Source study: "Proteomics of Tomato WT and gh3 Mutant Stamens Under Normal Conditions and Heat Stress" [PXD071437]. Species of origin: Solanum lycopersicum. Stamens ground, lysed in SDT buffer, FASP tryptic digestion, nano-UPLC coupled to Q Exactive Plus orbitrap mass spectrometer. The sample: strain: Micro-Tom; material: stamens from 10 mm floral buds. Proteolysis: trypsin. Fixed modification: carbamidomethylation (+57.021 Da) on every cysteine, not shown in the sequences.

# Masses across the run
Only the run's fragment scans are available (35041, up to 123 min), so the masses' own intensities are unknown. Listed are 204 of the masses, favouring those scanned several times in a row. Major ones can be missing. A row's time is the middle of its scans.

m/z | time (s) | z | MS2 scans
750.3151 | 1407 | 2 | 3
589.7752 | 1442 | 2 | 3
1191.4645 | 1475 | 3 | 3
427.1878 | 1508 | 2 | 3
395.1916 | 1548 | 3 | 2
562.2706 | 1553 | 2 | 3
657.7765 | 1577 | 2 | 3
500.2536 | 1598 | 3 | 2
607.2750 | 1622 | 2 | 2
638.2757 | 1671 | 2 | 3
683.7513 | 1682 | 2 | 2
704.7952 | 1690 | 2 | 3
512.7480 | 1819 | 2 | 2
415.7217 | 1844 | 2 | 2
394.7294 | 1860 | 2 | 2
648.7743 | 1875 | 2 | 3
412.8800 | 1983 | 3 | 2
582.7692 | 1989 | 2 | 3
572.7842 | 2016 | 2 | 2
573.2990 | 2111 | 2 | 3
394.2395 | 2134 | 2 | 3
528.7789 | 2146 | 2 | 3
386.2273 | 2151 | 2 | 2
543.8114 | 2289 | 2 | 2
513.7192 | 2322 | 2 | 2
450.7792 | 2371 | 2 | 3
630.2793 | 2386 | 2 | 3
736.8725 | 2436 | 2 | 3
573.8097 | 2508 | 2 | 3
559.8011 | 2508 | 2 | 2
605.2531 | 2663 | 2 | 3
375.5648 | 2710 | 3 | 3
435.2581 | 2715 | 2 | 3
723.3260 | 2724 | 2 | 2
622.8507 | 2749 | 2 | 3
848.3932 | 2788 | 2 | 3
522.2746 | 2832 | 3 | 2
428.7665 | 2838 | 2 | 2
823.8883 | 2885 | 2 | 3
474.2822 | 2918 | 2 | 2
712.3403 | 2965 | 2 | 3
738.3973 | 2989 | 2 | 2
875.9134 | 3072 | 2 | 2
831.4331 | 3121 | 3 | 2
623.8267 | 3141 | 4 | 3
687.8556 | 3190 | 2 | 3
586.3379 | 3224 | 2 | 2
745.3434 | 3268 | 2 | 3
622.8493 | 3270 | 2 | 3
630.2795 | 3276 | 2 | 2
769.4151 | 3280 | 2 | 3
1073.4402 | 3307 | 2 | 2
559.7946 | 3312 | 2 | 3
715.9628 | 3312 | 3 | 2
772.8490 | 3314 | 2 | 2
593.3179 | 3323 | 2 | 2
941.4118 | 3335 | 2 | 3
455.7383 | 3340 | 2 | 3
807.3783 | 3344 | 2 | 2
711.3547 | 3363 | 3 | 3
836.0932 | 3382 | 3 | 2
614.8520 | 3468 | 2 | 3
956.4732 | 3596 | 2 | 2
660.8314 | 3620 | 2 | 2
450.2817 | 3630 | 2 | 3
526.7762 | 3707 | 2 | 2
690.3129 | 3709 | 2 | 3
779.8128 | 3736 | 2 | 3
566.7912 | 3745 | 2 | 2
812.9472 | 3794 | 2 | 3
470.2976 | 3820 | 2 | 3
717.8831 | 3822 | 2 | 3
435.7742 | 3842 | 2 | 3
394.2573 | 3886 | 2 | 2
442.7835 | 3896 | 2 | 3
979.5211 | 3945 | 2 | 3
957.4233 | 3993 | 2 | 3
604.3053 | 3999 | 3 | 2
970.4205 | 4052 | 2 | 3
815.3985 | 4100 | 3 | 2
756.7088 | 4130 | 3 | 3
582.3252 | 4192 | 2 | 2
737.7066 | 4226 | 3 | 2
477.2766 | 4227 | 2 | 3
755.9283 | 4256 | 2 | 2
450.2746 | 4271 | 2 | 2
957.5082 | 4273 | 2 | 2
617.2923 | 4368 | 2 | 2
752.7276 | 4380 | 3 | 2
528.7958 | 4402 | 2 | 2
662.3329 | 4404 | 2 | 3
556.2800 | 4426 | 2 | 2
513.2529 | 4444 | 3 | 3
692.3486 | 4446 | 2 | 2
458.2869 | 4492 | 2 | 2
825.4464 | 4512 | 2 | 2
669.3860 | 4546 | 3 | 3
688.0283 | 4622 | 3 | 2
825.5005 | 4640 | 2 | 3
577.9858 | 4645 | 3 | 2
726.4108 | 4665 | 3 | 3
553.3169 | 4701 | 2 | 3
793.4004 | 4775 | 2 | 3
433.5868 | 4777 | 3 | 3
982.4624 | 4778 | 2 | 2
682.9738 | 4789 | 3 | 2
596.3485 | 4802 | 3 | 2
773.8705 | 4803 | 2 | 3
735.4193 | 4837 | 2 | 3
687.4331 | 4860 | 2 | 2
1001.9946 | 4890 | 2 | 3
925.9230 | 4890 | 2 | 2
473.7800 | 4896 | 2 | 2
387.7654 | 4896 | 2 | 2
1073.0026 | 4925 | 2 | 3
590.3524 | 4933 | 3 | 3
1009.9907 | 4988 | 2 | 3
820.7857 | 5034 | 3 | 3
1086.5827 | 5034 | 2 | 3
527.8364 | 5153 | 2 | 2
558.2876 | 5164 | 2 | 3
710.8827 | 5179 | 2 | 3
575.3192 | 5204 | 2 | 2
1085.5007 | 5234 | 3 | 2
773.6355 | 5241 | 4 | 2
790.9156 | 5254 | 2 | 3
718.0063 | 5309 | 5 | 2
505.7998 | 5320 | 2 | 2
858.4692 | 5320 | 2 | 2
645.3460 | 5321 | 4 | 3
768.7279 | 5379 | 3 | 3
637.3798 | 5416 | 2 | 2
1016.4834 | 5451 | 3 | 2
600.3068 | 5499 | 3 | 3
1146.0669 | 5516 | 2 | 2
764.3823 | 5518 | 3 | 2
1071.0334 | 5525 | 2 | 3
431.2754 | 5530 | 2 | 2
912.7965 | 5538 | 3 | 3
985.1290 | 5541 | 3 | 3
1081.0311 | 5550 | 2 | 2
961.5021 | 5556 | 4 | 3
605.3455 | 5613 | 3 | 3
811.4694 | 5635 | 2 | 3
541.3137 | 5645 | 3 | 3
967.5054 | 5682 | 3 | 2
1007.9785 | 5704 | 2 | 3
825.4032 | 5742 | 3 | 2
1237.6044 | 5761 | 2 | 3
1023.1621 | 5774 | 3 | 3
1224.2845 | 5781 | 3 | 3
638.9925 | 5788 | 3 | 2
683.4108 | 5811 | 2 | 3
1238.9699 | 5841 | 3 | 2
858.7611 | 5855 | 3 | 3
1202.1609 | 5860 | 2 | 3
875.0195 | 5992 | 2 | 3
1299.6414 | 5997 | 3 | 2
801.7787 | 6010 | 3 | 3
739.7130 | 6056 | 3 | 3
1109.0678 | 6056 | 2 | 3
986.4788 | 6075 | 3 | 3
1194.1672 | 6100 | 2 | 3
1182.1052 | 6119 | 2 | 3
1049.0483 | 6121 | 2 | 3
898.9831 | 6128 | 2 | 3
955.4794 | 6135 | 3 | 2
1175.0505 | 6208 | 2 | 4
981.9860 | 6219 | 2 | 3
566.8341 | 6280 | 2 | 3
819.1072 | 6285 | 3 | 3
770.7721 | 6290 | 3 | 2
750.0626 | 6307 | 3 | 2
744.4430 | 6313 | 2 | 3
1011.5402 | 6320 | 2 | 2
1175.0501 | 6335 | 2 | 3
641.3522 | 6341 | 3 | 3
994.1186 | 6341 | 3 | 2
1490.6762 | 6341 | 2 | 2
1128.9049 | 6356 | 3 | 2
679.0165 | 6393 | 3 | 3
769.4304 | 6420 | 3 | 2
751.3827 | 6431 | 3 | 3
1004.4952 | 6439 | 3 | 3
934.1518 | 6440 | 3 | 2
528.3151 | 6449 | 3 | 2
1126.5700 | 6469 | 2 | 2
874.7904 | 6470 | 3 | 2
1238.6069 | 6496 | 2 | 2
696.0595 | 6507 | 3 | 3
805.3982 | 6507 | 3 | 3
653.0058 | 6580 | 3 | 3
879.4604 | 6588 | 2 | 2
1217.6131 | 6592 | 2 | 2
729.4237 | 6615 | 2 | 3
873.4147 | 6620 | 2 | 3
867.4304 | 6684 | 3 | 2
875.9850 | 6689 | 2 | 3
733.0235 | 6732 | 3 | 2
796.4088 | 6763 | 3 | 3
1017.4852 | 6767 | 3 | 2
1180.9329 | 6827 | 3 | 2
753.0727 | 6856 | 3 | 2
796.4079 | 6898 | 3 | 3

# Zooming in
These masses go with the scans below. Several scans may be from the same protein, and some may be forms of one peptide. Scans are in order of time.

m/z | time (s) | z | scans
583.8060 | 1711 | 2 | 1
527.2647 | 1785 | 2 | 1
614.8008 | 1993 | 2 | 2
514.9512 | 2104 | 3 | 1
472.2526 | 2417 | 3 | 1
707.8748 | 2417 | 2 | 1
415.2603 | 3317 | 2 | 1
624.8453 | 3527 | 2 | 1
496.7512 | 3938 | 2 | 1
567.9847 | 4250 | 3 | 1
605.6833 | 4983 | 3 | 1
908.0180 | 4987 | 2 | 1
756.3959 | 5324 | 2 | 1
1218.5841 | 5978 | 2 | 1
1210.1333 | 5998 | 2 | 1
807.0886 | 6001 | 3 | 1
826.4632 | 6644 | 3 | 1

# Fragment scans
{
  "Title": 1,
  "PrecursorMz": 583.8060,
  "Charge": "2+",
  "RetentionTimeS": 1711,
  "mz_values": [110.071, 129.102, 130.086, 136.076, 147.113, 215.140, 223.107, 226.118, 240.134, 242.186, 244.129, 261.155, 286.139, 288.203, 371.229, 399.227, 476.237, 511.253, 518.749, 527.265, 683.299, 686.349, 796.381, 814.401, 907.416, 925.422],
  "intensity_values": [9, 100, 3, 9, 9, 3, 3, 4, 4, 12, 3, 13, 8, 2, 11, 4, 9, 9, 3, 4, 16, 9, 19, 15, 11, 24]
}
Rank 1: IKEIGDSYNK - almost certain, 99%
Source protein: NADP-dependent oxidoreductase domain-containing protein (LOC101252603, A0A3Q7HCH3)
Peak labels: 147.11 (y1 +K); 261.16 (y2 +N); 511.25 (y4 +SY); 683.30 (y6 +GD); 796.38 (y7 +I); 925.42 (y8 +E); 527.27 (y9(2+) +K); 242.19 (b2 +IK); 371.23 (b3 +E); 129.10 (y1-H2O); 130.09 (y1-NH3); 244.13 (y2-NH3); 907.42 (y8-H2O); 518.75 (y9-NH3(2+)); 286.14 (IGD internal); 136.08 (imm. Y)

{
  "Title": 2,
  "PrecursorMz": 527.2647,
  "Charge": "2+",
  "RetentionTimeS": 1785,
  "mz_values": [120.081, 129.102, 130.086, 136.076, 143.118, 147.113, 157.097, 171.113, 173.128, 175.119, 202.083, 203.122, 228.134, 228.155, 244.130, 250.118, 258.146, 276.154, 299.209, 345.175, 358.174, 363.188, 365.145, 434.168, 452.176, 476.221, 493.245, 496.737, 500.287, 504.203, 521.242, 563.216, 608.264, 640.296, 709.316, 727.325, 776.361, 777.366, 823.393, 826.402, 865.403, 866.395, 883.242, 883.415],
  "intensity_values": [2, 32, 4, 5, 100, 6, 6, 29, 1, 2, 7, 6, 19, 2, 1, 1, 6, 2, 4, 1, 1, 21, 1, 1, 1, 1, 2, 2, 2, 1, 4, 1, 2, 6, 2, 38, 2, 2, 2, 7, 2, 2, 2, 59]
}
Rank 1: AVGVSNYSEK - almost certain, 99%
Source protein: NADP-dependent oxidoreductase domain-containing protein (LOC101252603, A0A3Q7HCH3)
Peak labels: 147.11 (y1 +K); 276.15 (y2 +E); 363.19 (y3 +S); 640.30 (y5 +NY); 727.33 (y6 +S); 826.40 (y7 +V); 883.42 (y8 +G); 171.11 (b2 +AV); 228.13 (b3 +G); 129.10 (y1-H2O); 130.09 (y1-NH3); 258.15 (y2-H2O); 345.18 (y3-H2O); 709.32 (y6-H2O); 865.40 (y8-H2O); 866.40 (y8-NH3); 143.12 (a2); 157.10 (VG internal); 202.08 (SN internal); 244.13 (GVS internal); 358.17 (GVSN internal); 365.15 (SNY internal); 452.18 (SNYS internal); 136.08 (imm. Y)

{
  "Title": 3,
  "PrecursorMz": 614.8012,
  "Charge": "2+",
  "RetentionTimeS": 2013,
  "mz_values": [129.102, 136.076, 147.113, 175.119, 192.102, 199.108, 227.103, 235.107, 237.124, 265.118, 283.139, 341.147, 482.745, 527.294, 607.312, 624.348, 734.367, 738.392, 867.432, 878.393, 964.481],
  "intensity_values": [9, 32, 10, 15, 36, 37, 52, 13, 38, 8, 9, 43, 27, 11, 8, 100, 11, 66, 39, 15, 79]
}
Rank 1: YTPENPPTGPR - almost certain, 99%
Source protein: NADP-dependent oxidoreductase domain-containing protein (LOC101252603, A0A3Q7HCH3)
Peak labels: 175.12 (y1 +R); 527.29 (y5); 624.35 (y6 +P); 738.39 (y7 +N); 867.43 (y8 +E); 964.48 (y9 +P); 482.75 (y9(2+)); 265.12 (b2 +YT); 237.12 (a2); 199.11 (TP internal); 227.10 (PE internal); 341.15 (PEN internal); 136.08 (imm. Y)

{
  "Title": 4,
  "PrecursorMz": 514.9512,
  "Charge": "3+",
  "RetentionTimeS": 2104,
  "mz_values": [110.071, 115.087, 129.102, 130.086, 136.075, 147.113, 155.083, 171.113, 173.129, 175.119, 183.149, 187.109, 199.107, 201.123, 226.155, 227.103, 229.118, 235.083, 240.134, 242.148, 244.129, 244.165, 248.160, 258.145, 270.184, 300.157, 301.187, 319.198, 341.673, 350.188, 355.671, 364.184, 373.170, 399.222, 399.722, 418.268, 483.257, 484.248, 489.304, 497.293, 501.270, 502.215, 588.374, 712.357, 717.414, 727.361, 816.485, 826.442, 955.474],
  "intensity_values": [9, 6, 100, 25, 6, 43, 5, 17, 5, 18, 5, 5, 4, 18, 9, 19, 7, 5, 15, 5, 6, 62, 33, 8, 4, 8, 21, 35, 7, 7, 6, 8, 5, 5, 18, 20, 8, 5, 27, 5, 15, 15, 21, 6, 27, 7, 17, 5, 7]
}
Rank 1: KEKDPEVEVAVATK - almost certain, 99%
Source protein: NADP-dependent oxidoreductase domain-containing protein (LOC101252603, A0A3Q7HCH3)
Peak labels: 147.11 (y1 +K); 248.16 (y2 +T); 319.20 (y3 +A); 418.27 (y4 +V); 489.30 (y5 +A); 588.37 (y6 +V); 717.41 (y7 +E); 816.49 (y8 +V); 258.15 (b2 +KE); 501.27 (b4 +KD); 727.36 (b6 +PE); 364.18 (b6(2+)); 826.44 (b7 +V); 955.47 (b8 +E); 129.10 (y1-H2O); 130.09 (y1-NH3); 301.19 (y3-H2O); 201.12 (y4-NH3(2+)); 240.13 (b2-H2O); 483.26 (b4-H2O); 355.67 (b6-NH3(2+)); 171.11 (VA internal); 199.11 (PE-CO internal); 227.10 (PE internal); 229.12 (EV internal); 242.15 (AVA internal); 244.13 (KD internal); 270.18 (VAV internal); 300.16 (EVA internal); 373.17 (EKD internal); 399.22 (VEVA internal)

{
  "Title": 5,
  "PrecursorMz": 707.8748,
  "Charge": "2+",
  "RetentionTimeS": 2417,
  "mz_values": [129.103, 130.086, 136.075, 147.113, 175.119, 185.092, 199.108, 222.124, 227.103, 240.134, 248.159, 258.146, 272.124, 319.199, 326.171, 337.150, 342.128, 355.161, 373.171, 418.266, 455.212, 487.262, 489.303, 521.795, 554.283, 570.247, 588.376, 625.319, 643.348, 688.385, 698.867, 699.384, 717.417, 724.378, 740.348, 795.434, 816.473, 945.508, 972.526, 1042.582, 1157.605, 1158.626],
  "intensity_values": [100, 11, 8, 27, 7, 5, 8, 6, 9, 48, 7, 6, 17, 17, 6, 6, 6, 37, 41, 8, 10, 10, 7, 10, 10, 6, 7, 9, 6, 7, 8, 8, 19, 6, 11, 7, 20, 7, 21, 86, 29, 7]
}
Compared with scan 4, this peptide measures about 128.10 Da lighter. The peaks in common include that scan's y1, y2, y3, y4, y5, y6, y7 and y8. Shifted by that mass: that scan's b4 to 373.17 (b3 here).
Rank 1: EKDPEVEVAVATK - almost certain, 99%
Source protein: NADP-dependent oxidoreductase domain-containing protein (LOC101252603, A0A3Q7HCH3)
Peak labels: 147.11 (y1 +K); 248.16 (y2 +T); 319.20 (y3 +A); 418.27 (y4 +V); 489.30 (y5 +A); 588.38 (y6 +V); 717.42 (y7 +E); 816.47 (y8 +V); 945.51 (y9 +E); 1042.58 (y10 +P); 521.80 (y10(2+)); 1157.61 (y11 +D); 643.35 (y12(2+) +K); 258.15 (b2 +EK); 373.17 (b3 +D); 129.10 (y1-H2O); 130.09 (y1-NH3); 240.13 (b2-H2O); 355.16 (b3-H2O); 455.21 (b8-NH3(2+)); 698.87 (prec-H2O(2+)); 199.11 (PE-CO internal); 227.10 (PE internal); 326.17 (PEV internal); 342.13 (DPE internal); 554.28 (PEVEV internal); 625.32 (PEVEVA internal)

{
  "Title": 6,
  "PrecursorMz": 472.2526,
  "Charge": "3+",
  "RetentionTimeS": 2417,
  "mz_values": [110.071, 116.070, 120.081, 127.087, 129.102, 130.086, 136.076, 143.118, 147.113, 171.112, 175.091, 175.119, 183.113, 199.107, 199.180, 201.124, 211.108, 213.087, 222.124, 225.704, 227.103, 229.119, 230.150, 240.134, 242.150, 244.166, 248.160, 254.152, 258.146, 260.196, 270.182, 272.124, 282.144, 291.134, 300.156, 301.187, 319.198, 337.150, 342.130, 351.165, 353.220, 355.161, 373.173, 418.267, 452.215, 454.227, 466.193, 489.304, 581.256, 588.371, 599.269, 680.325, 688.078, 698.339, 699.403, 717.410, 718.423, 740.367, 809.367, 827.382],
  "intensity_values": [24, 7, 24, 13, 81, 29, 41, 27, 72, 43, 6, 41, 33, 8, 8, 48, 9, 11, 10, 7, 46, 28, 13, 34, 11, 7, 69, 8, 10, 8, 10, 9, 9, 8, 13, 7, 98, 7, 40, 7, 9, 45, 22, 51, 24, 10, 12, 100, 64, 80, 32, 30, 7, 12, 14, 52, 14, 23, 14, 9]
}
The same neutral mass as scan 5, at another charge and at about the same time. The peaks in common include scan 5's b3, y1, y2, y3, y4, y5, y6 and y7.
Rank 1: EKDPEVEVAVATK - almost certain, 99%
Source protein: NADP-dependent oxidoreductase domain-containing protein (LOC101252603, A0A3Q7HCH3)
Peak labels: 147.11 (y1 +K); 248.16 (y2 +T); 319.20 (y3 +A); 418.27 (y4 +V); 489.30 (y5 +A); 588.37 (y6 +V); 717.41 (y7 +E); 258.15 (b2 +EK); 373.17 (b3 +D); 599.27 (b5 +PE); 698.34 (b6 +V); 827.38 (b7 +E); 129.10 (y1-H2O); 130.09 (y1-NH3); 116.07 (y2-NH3(2+)); 301.19 (y3-H2O); 201.12 (y4-NH3(2+)); 699.40 (y7-H2O); 240.13 (b2-H2O); 355.16 (b3-H2O); 452.22 (b4-H2O); 227.10 (b4-NH3(2+)); 581.26 (b5-H2O); 291.13 (b5-H2O(2+)); 680.33 (b6-H2O); 809.37 (b7-H2O); 230.15 (a2); 143.12 (VA-CO internal); 171.11 (VA internal); 211.11 (EV-H2O internal); 213.09 (DP internal); 229.12 (EV internal); 242.15 (AVA internal); 270.18 (VAV internal); 282.14 (EVA-H2O internal); 300.16 (EVA internal); 342.13 (DPE internal)

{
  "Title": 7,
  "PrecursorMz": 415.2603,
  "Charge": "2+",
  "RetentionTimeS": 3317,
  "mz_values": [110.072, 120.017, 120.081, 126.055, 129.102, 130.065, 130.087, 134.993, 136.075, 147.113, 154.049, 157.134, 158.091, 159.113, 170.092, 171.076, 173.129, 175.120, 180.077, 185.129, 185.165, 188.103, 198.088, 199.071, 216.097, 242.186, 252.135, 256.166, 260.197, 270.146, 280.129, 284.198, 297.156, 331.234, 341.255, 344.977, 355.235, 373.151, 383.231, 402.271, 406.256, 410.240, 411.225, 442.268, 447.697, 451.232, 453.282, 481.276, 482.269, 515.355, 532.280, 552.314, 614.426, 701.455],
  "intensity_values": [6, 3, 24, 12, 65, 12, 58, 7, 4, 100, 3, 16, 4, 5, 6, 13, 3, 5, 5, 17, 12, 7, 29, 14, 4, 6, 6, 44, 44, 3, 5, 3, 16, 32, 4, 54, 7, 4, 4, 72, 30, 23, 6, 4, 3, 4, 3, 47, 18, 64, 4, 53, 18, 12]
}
Rank 1: QSVLAALK - almost certain, 99%
Source protein: NADP-dependent oxidoreductase domain-containing protein (LOC101252603, A0A3Q7HCH3)
Peak labels: 147.11 (y1 +K); 260.20 (y2 +L); 331.23 (y3 +A); 402.27 (y4 +A); 515.36 (y5 +L); 614.43 (y6 +V); 701.46 (y7 +S); 216.10 (b2 +QS); 129.10 (y1-H2O); 130.09 (y1-NH3); 242.19 (y2-H2O); 198.09 (b2-H2O); 199.07 (b2-NH3); 297.16 (b3-H2O); 410.24 (b4-H2O); 411.23 (b4-NH3); 481.28 (b5-H2O); 552.31 (b6-H2O); 188.10 (a2); 406.26 (prec-H2O(2+)); 157.13 (LA-CO internal); 185.13 (LA internal); 256.17 (LAA internal); 284.20 (VLA internal); 355.24 (VLAA internal)

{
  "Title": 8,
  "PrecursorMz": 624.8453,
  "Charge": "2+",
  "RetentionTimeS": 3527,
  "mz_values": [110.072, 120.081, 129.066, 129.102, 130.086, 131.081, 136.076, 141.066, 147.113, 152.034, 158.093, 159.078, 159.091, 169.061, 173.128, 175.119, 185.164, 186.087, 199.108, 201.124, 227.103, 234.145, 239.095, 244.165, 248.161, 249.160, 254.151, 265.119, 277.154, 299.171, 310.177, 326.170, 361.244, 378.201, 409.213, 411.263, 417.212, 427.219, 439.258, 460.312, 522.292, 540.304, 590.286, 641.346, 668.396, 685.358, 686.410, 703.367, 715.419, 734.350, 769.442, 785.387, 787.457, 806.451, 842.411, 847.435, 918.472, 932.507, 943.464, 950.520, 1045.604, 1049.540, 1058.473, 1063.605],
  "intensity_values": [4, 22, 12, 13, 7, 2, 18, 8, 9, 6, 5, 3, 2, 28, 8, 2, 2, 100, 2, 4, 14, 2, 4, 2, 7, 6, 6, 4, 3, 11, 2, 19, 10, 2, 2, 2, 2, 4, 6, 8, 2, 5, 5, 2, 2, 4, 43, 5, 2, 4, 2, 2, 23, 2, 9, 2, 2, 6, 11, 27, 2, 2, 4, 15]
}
Rank 1: GQIYTPEVLTK - almost certain, 99%
Source protein: NADP-dependent oxidoreductase domain-containing protein (LOC101252603, A0A3Q7HCH3)
Peak labels: 147.11 (y1 +K); 248.16 (y2 +T); 361.24 (y3 +L); 460.31 (y4 +V); 686.41 (y6 +PE); 787.46 (y7 +T); 950.52 (y8 +Y); 1063.61 (y9 +I); 186.09 (b2 +GQ); 299.17 (b3 +I); 129.10 (y1-H2O); 130.09 (y1-NH3); 668.40 (y6-H2O); 769.44 (y7-H2O); 932.51 (y8-H2O); 1045.60 (y9-H2O); 169.06 (b2-NH3); 158.09 (a2); 199.11 (TP internal); 227.10 (PE internal); 249.16 (IY-CO internal); 265.12 (YT internal); 277.15 (IY internal); 326.17 (PEV internal); 378.20 (IYT internal); 427.22 (TPEV internal); 439.26 (PEVL internal); 540.30 (PEVLT internal); 136.08 (imm. Y)

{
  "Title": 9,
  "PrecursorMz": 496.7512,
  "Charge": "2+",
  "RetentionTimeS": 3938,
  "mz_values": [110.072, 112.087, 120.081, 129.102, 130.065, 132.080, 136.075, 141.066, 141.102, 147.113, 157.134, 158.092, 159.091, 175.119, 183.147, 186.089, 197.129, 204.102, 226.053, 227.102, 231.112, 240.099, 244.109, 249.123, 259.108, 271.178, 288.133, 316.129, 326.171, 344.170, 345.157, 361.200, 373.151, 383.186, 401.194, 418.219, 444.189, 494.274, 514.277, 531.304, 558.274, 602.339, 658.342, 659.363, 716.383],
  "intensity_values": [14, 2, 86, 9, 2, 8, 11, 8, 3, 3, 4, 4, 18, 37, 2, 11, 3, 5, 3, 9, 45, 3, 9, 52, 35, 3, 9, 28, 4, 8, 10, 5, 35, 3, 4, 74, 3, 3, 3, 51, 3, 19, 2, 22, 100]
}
Rank 1: EFGGALGWR - almost certain, 99%
Source protein: NADP-dependent oxidoreductase domain-containing protein (LOC101252603, A0A3Q7HCH3)
Peak labels: 175.12 (y1 +R); 361.20 (y2 +W); 418.22 (y3 +G); 531.30 (y4 +L); 602.34 (y5 +A); 659.36 (y6 +G); 716.38 (y7 +G); 158.09 (y1-NH3); 344.17 (y2-NH3); 401.19 (y3-NH3); 514.28 (y4-NH3); 259.11 (b2-H2O); 316.13 (b3-H2O); 373.15 (b4-H2O); 444.19 (b5-H2O); 249.12 (a2); 186.09 (GGA internal); 244.11 (GW internal); 112.09 (imm. R-NH3); 120.08 (imm. F); 159.09 (imm. W)

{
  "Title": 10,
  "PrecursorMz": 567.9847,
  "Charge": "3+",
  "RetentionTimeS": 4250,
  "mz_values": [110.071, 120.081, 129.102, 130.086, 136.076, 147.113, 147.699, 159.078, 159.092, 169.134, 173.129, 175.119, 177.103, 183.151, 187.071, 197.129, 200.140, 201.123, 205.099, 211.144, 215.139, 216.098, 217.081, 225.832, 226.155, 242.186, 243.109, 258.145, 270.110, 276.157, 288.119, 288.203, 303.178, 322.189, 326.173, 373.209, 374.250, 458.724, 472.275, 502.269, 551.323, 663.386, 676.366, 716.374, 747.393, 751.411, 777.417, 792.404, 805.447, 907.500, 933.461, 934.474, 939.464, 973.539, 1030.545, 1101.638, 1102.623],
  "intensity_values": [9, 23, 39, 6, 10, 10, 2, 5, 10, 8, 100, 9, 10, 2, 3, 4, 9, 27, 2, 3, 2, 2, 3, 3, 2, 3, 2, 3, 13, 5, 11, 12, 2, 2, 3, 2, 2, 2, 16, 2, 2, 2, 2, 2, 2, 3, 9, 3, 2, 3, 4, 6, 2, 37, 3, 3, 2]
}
Rank 1: SLASELKPVTGFPVEK - almost certain, 99%
Source protein: NADP-dependent oxidoreductase domain-containing protein (LOC101252603, A0A3Q7HCH3)
Peak labels: 147.11 (y1 +K); 276.16 (y2 +E); 472.28 (y4 +PV); 676.37 (y6 +GF); 777.42 (y7 +T); 973.54 (y9 +PV); 1101.64 (y10 +K); 551.32 (y10(2+)); 751.41 (y14(2+)); 201.12 (b2 +SL); 129.10 (y1-H2O); 130.09 (y1-NH3); 258.15 (y2-H2O); 663.39 (y12-H2O(2+)); 173.13 (a2); 159.08 (AS internal); 169.13 (PV-CO internal); 177.10 (GF-CO internal); 197.13 (PV internal); 205.10 (GF internal); 217.08 (SE internal); 226.16 (KP internal); 242.19 (LK internal); 270.11 (ASE-H2O internal); 288.12 (ASE internal); 326.17 (PVE internal); 502.27 (PVTGF internal); 120.08 (imm. F)

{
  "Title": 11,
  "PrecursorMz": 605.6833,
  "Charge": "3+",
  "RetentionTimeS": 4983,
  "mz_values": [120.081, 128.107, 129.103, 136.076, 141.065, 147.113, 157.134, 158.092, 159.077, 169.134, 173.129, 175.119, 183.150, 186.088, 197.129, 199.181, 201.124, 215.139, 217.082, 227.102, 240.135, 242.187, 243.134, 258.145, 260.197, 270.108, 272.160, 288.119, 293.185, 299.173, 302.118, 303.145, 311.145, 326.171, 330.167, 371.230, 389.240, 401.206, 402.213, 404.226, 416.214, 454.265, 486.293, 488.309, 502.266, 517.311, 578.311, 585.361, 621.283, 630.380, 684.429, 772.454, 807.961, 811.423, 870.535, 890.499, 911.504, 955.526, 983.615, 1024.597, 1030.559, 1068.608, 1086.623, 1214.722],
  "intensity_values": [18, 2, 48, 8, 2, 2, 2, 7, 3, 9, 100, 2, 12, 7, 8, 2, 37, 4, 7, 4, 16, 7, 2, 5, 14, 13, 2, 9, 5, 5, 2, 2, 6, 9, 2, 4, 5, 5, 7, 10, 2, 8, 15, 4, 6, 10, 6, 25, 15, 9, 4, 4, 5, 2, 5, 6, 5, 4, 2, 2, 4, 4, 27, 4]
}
Compared with scan 10, the neutral mass is about 113.10 Da heavier. The peaks in common include scan 10's b2. Shifted by that mass, divided by the ion's charge: scan 10's y4 to 585.36 (y5 here), y7 to 890.50 (y8 here), y9 to 1086.62 (y10 here), y10 to 1214.72 (y11 here), y14(2+) to 807.96 (y15(2+) here).
Rank 1: SLASELKPVTGFPVEKL - almost certain, 99%
Source protein: NADP-dependent oxidoreductase domain-containing protein (LOC101252603, A0A3Q7HCH3)
Peak labels: 260.20 (y2 +KL); 389.24 (y3 +E); 488.31 (y4 +V); 585.36 (y5 +P); 293.19 (y5(2+)); 890.50 (y8 +TGF); 1086.62 (y10 +PV); 1214.72 (y11 +K); 807.96 (y15(2+)); 201.12 (b2 +SL); 272.16 (b3 +A); 242.19 (y2-H2O); 371.23 (y3-H2O); 1068.61 (y10-H2O); 454.27 (b9-H2O(2+)); 173.13 (a2); 141.07 (AS-H2O internal); 159.08 (AS internal); 169.13 (PV-CO internal); 197.13 (PV internal); 215.14 (EL-CO internal); 217.08 (SE internal); 240.14 (EK-H2O internal); 243.13 (EL internal); 258.15 (EK internal); 270.11 (ASE-H2O internal); 288.12 (ASE internal); 326.17 (PVE internal); 330.17 (SEL internal); 401.21 (LASE internal); 502.27 (PVTGF internal); 120.08 (imm. F)

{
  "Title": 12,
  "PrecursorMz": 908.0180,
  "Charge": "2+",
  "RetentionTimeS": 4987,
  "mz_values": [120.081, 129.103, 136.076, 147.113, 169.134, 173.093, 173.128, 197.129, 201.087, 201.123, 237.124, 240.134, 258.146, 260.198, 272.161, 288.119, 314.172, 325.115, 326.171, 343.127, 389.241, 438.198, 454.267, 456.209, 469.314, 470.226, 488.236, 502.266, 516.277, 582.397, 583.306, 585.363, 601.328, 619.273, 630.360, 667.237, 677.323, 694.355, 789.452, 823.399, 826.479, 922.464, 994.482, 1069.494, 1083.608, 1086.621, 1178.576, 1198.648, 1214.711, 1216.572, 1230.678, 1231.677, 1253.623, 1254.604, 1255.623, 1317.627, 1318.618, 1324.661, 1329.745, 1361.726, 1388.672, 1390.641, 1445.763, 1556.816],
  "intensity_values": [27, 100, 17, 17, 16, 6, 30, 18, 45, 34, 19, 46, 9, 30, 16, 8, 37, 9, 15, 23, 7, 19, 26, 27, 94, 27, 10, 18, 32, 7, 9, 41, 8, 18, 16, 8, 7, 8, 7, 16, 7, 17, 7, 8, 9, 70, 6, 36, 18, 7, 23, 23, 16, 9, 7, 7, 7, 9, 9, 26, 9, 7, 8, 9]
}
The same neutral mass as scan 11, in a different charge state and at about the same time. Shared peaks include scan 11's b2, b3, y2, y3, y5, y10 and y11.
Rank 1: SLASELKPVTGFPVEKL - almost certain, 99%
Source protein: NADP-dependent oxidoreductase domain-containing protein (LOC101252603, A0A3Q7HCH3)
Peak labels: 260.20 (y2 +KL); 389.24 (y3 +E); 585.36 (y5 +PV); 789.45 (y7 +GF); 1086.62 (y10 +PVT); 1214.71 (y11 +K); 201.12 (b2 +SL); 272.16 (b3 +A); 488.24 (b5 +SE); 1083.61 (b11); 1230.68 (b12 +F); 470.23 (b5-H2O); 583.31 (b6-H2O); 454.27 (b9-H2O(2+)); 173.13 (a2); 240.13 (VTG-H2O internal); 258.15 (VTG internal); 288.12 (ASE internal); 326.17 (PVE internal); 502.27 (PVTGF internal); 120.08 (imm. F); 1231.68 (b12 isotope)
Likely interfering peptide: EALLATFM(ox)VEQQGSFK, 2+, precursor 907.95. Ions: 147.11 (y1); 201.09 (b2); 314.17 (b3); 694.36 (y6); 823.40 (y7); 922.46 (y8); 1069.49 (y9); 1216.57 (y10)

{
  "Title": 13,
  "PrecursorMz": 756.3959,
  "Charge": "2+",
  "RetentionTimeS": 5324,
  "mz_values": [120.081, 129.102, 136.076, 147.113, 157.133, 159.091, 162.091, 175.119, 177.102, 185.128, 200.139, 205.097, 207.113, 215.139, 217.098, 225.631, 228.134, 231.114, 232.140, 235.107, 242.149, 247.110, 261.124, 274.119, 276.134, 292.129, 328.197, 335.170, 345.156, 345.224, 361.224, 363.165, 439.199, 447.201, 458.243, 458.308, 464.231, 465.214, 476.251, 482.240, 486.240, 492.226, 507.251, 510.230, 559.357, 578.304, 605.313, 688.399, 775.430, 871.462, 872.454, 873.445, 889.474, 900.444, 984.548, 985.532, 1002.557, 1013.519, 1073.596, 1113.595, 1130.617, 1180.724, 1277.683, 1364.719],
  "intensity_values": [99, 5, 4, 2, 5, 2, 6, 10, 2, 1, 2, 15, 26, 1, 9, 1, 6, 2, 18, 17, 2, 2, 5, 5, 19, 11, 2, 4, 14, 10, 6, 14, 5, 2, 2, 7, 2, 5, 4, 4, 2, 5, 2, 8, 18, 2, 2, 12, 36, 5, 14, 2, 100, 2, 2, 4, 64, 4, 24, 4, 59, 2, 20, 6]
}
Rank 1: FSFGAINSETLLGR - almost certain, 99%
Source protein: NADP-dependent oxidoreductase domain-containing protein (LOC101252603, A0A3Q7HCH3)
Peak labels: 175.12 (y1 +R); 232.14 (y2 +G); 345.22 (y3 +L); 458.31 (y4 +L); 559.36 (y5 +T); 688.40 (y6 +E); 775.43 (y7 +S); 889.47 (y8 +N); 1002.56 (y9 +I); 1073.60 (y10 +A); 1130.62 (y11 +G); 1277.68 (y12 +F); 1364.72 (y13 +S); 235.11 (b2 +FS); 439.20 (b4 +FG); 510.23 (b5 +A); 328.20 (y3-NH3); 871.46 (y8-H2O); 872.45 (y8-NH3); 984.55 (y9-H2O); 985.53 (y9-NH3); 1113.60 (y11-NH3); 217.10 (b2-H2O); 492.23 (b5-H2O); 605.31 (b6-H2O); 207.11 (a2); 482.24 (a5); 157.13 (AI-CO internal); 177.10 (FG-CO internal); 185.13 (AI internal); 200.14 (IN-CO internal); 205.10 (FG internal); 215.14 (TL internal); 228.13 (IN internal); 242.15 (GAI internal); 274.12 (SFG-H2O internal); 276.13 (FGA internal); 292.13 (SFG internal); 363.17 (SFGA internal); 120.08 (imm. F)

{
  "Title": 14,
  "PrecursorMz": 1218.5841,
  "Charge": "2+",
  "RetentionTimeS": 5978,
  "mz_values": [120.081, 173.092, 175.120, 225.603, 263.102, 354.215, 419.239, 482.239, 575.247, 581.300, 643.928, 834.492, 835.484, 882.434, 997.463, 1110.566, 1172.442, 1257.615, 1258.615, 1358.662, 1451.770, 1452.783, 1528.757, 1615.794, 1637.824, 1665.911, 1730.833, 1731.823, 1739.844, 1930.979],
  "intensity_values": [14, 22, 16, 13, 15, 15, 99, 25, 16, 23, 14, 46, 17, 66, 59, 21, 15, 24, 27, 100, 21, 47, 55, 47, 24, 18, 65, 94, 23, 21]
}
Rank 1: TAFDASIDSGITFIDTAEVYGSR - almost certain, 99%
Source protein: NADP-dependent oxidoreductase domain-containing protein (LOC101252603, A0A3Q7HCH3)
Peak labels: 175.12 (y1 +R); 482.24 (y4 +YGS); 581.30 (y5 +V); 882.43 (y8 +TAE); 997.46 (y9 +D); 1257.62 (y11 +FI); 1358.66 (y12 +T); 1528.76 (y14 +GI); 1615.79 (y15 +S); 1730.83 (y16 +D); 173.09 (b2 +TA); 575.25 (b6-H2O); 263.10 (FD internal); 120.08 (imm. F); 1258.62 (y11 isotope); 1731.82 (y16 isotope)

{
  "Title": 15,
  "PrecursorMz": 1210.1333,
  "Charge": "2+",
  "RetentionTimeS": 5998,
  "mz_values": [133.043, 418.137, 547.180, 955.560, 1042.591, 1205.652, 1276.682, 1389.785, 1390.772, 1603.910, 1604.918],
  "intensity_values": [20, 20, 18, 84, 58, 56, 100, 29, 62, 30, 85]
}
Rank 1: AACDELGVTLIAYSPIAQGALTGK - highly likely, 90%
Source protein: NADP-dependent oxidoreductase domain-containing protein (LOC101252603, A0A3Q7HCH3)
Peak labels: 955.56 (y10); 1042.59 (y11 +S); 1205.65 (y12 +Y); 1276.68 (y13 +A); 1389.79 (y14 +I); 1603.91 (y16 +TL); 418.14 (b4); 547.18 (b5 +E); 133.04 (imm. C(cam))

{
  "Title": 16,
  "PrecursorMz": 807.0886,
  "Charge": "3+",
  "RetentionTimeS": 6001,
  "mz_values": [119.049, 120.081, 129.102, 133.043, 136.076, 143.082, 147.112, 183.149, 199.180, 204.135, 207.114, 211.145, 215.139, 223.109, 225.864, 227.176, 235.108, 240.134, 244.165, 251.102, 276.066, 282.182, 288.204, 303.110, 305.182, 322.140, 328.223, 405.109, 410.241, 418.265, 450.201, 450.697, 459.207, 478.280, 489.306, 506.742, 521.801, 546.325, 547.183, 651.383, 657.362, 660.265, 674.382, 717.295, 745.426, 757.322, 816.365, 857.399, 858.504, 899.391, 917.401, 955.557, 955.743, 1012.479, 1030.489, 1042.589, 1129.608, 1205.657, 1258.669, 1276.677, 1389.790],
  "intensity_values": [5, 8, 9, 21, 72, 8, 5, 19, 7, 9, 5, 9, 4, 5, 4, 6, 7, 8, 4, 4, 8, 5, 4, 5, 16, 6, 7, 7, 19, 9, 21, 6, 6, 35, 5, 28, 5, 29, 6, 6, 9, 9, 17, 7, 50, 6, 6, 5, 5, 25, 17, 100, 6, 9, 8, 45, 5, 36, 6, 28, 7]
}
The same neutral mass as scan 15, at another charge and at about the same time. The peaks in common include that scan's b5, y10, y11, y12, y13 and y14.
Rank 1: AACDELGVTLIAYSPIAQGALTGK - almost certain, 99%
Source protein: NADP-dependent oxidoreductase domain-containing protein (LOC101252603, A0A3Q7HCH3)
Peak labels: 147.11 (y1 +K); 204.14 (y2 +G); 305.18 (y3 +T); 418.27 (y4 +L); 489.31 (y5 +A); 546.33 (y6 +G); 674.38 (y7 +Q); 745.43 (y8 +A); 858.50 (y9 +I); 955.56 (y10 +P); 478.28 (y10(2+)); 1042.59 (y11 +S); 521.80 (y11(2+)); 1205.66 (y12 +Y); 1276.68 (y13 +A); 1389.79 (y14 +I); 143.08 (b2 +AA); 303.11 (b3 +C); 547.18 (b5 +DE); 660.27 (b6 +L); 717.30 (b7 +G); 816.37 (b8 +V); 917.40 (b9 +T); 1030.49 (b10 +L); 129.10 (y1-H2O); 657.36 (y7-NH3); 1258.67 (y13-H2O); 899.39 (b9-H2O); 1012.48 (b10-H2O); 183.15 (PI-CO internal); 199.18 (LI-CO internal); 207.11 (AY-CO internal); 211.15 (PI internal); 215.14 (TL internal); 223.11 (YS-CO internal); 227.18 (LI internal); 235.11 (AY internal); 251.10 (YS internal); 276.07 (CD internal); 282.18 (PIA internal); 322.14 (AYS internal); 328.22 (TLI internal); 405.11 (CDE internal); 410.24 (PIAQ internal); 133.04 (imm. C(cam)); 136.08 (imm. Y)

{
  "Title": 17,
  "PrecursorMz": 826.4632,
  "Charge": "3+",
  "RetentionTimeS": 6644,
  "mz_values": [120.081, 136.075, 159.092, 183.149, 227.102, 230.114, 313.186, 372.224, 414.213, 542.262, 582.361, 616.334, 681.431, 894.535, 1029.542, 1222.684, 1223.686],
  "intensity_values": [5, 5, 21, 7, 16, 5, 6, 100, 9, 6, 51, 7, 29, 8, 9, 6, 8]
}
Rank 1: TSTQVVLNWLIAQENVVPIPGAK - highly likely, 90%
Source protein: NADP-dependent oxidoreductase domain-containing protein (LOC101252603, A0A3Q7HCH3)
Peak labels: 372.22 (y4); 582.36 (y6 +PI); 681.43 (y7 +V); 894.54 (y9 +NV); 1222.68 (y12 +AQE); 616.33 (b6); 1029.54 (b9 +LNW); 230.11 (TQ internal); 313.19 (IAQ internal); 414.21 (LNW internal); 159.09 (imm. W); 1223.69 (y12 isotope)

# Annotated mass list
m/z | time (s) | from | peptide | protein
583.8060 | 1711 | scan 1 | IKEIGDSYNK | NADP-dependent oxidoreductase domain-containing protein (A0A3Q7HCH3)
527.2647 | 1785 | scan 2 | AVGVSNYSEK | NADP-dependent oxidoreductase domain-containing protein (A0A3Q7HCH3)
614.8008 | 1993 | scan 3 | YTPENPPTGPR | NADP-dependent oxidoreductase domain-containing protein (A0A3Q7HCH3)
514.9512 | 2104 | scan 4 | KEKDPEVEVAVATK | NADP-dependent oxidoreductase domain-containing protein (A0A3Q7HCH3)
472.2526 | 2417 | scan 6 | EKDPEVEVAVATK | NADP-dependent oxidoreductase domain-containing protein (A0A3Q7HCH3)
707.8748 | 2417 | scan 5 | EKDPEVEVAVATK | NADP-dependent oxidoreductase domain-containing protein (A0A3Q7HCH3)
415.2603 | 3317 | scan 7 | QSVLAALK | NADP-dependent oxidoreductase domain-containing protein (A0A3Q7HCH3)
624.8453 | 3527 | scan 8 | GQIYTPEVLTK | NADP-dependent oxidoreductase domain-containing protein (A0A3Q7HCH3)
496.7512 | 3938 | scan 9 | EFGGALGWR | NADP-dependent oxidoreductase domain-containing protein (A0A3Q7HCH3)
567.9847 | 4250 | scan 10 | SLASELKPVTGFPVEK | NADP-dependent oxidoreductase domain-containing protein (A0A3Q7HCH3)
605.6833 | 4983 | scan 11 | SLASELKPVTGFPVEKL | NADP-dependent oxidoreductase domain-containing protein (A0A3Q7HCH3)
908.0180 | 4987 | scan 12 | SLASELKPVTGFPVEKL | NADP-dependent oxidoreductase domain-containing protein (A0A3Q7HCH3)
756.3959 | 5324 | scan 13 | FSFGAINSETLLGR | NADP-dependent oxidoreductase domain-containing protein (A0A3Q7HCH3)
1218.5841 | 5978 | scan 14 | TAFDASIDSGITFIDTAEVYGSR | NADP-dependent oxidoreductase domain-containing protein (A0A3Q7HCH3)
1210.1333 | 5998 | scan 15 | AACDELGVTLIAYSPIAQGALTGK | NADP-dependent oxidoreductase domain-containing protein (A0A3Q7HCH3)
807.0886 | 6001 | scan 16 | AACDELGVTLIAYSPIAQGALTGK | NADP-dependent oxidoreductase domain-containing protein (A0A3Q7HCH3)
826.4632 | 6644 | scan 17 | TSTQVVLNWLIAQENVVPIPGAK | NADP-dependent oxidoreductase domain-containing protein (A0A3Q7HCH3)

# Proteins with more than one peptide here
- Scans 1, 2, 3, 4, 5, 6, 7, 8, 9, 10, 11, 12, 13, 14, 15, 16 and 17: 14 peptides of NADP-dependent oxidoreductase domain-containing protein (LOC101252603, A0A3Q7HCH3). These scans cover residues 82-118, 124-137, 148-155, 197-206, 243-288, 296-328, 335-343 and 354-370 of its 370 residues.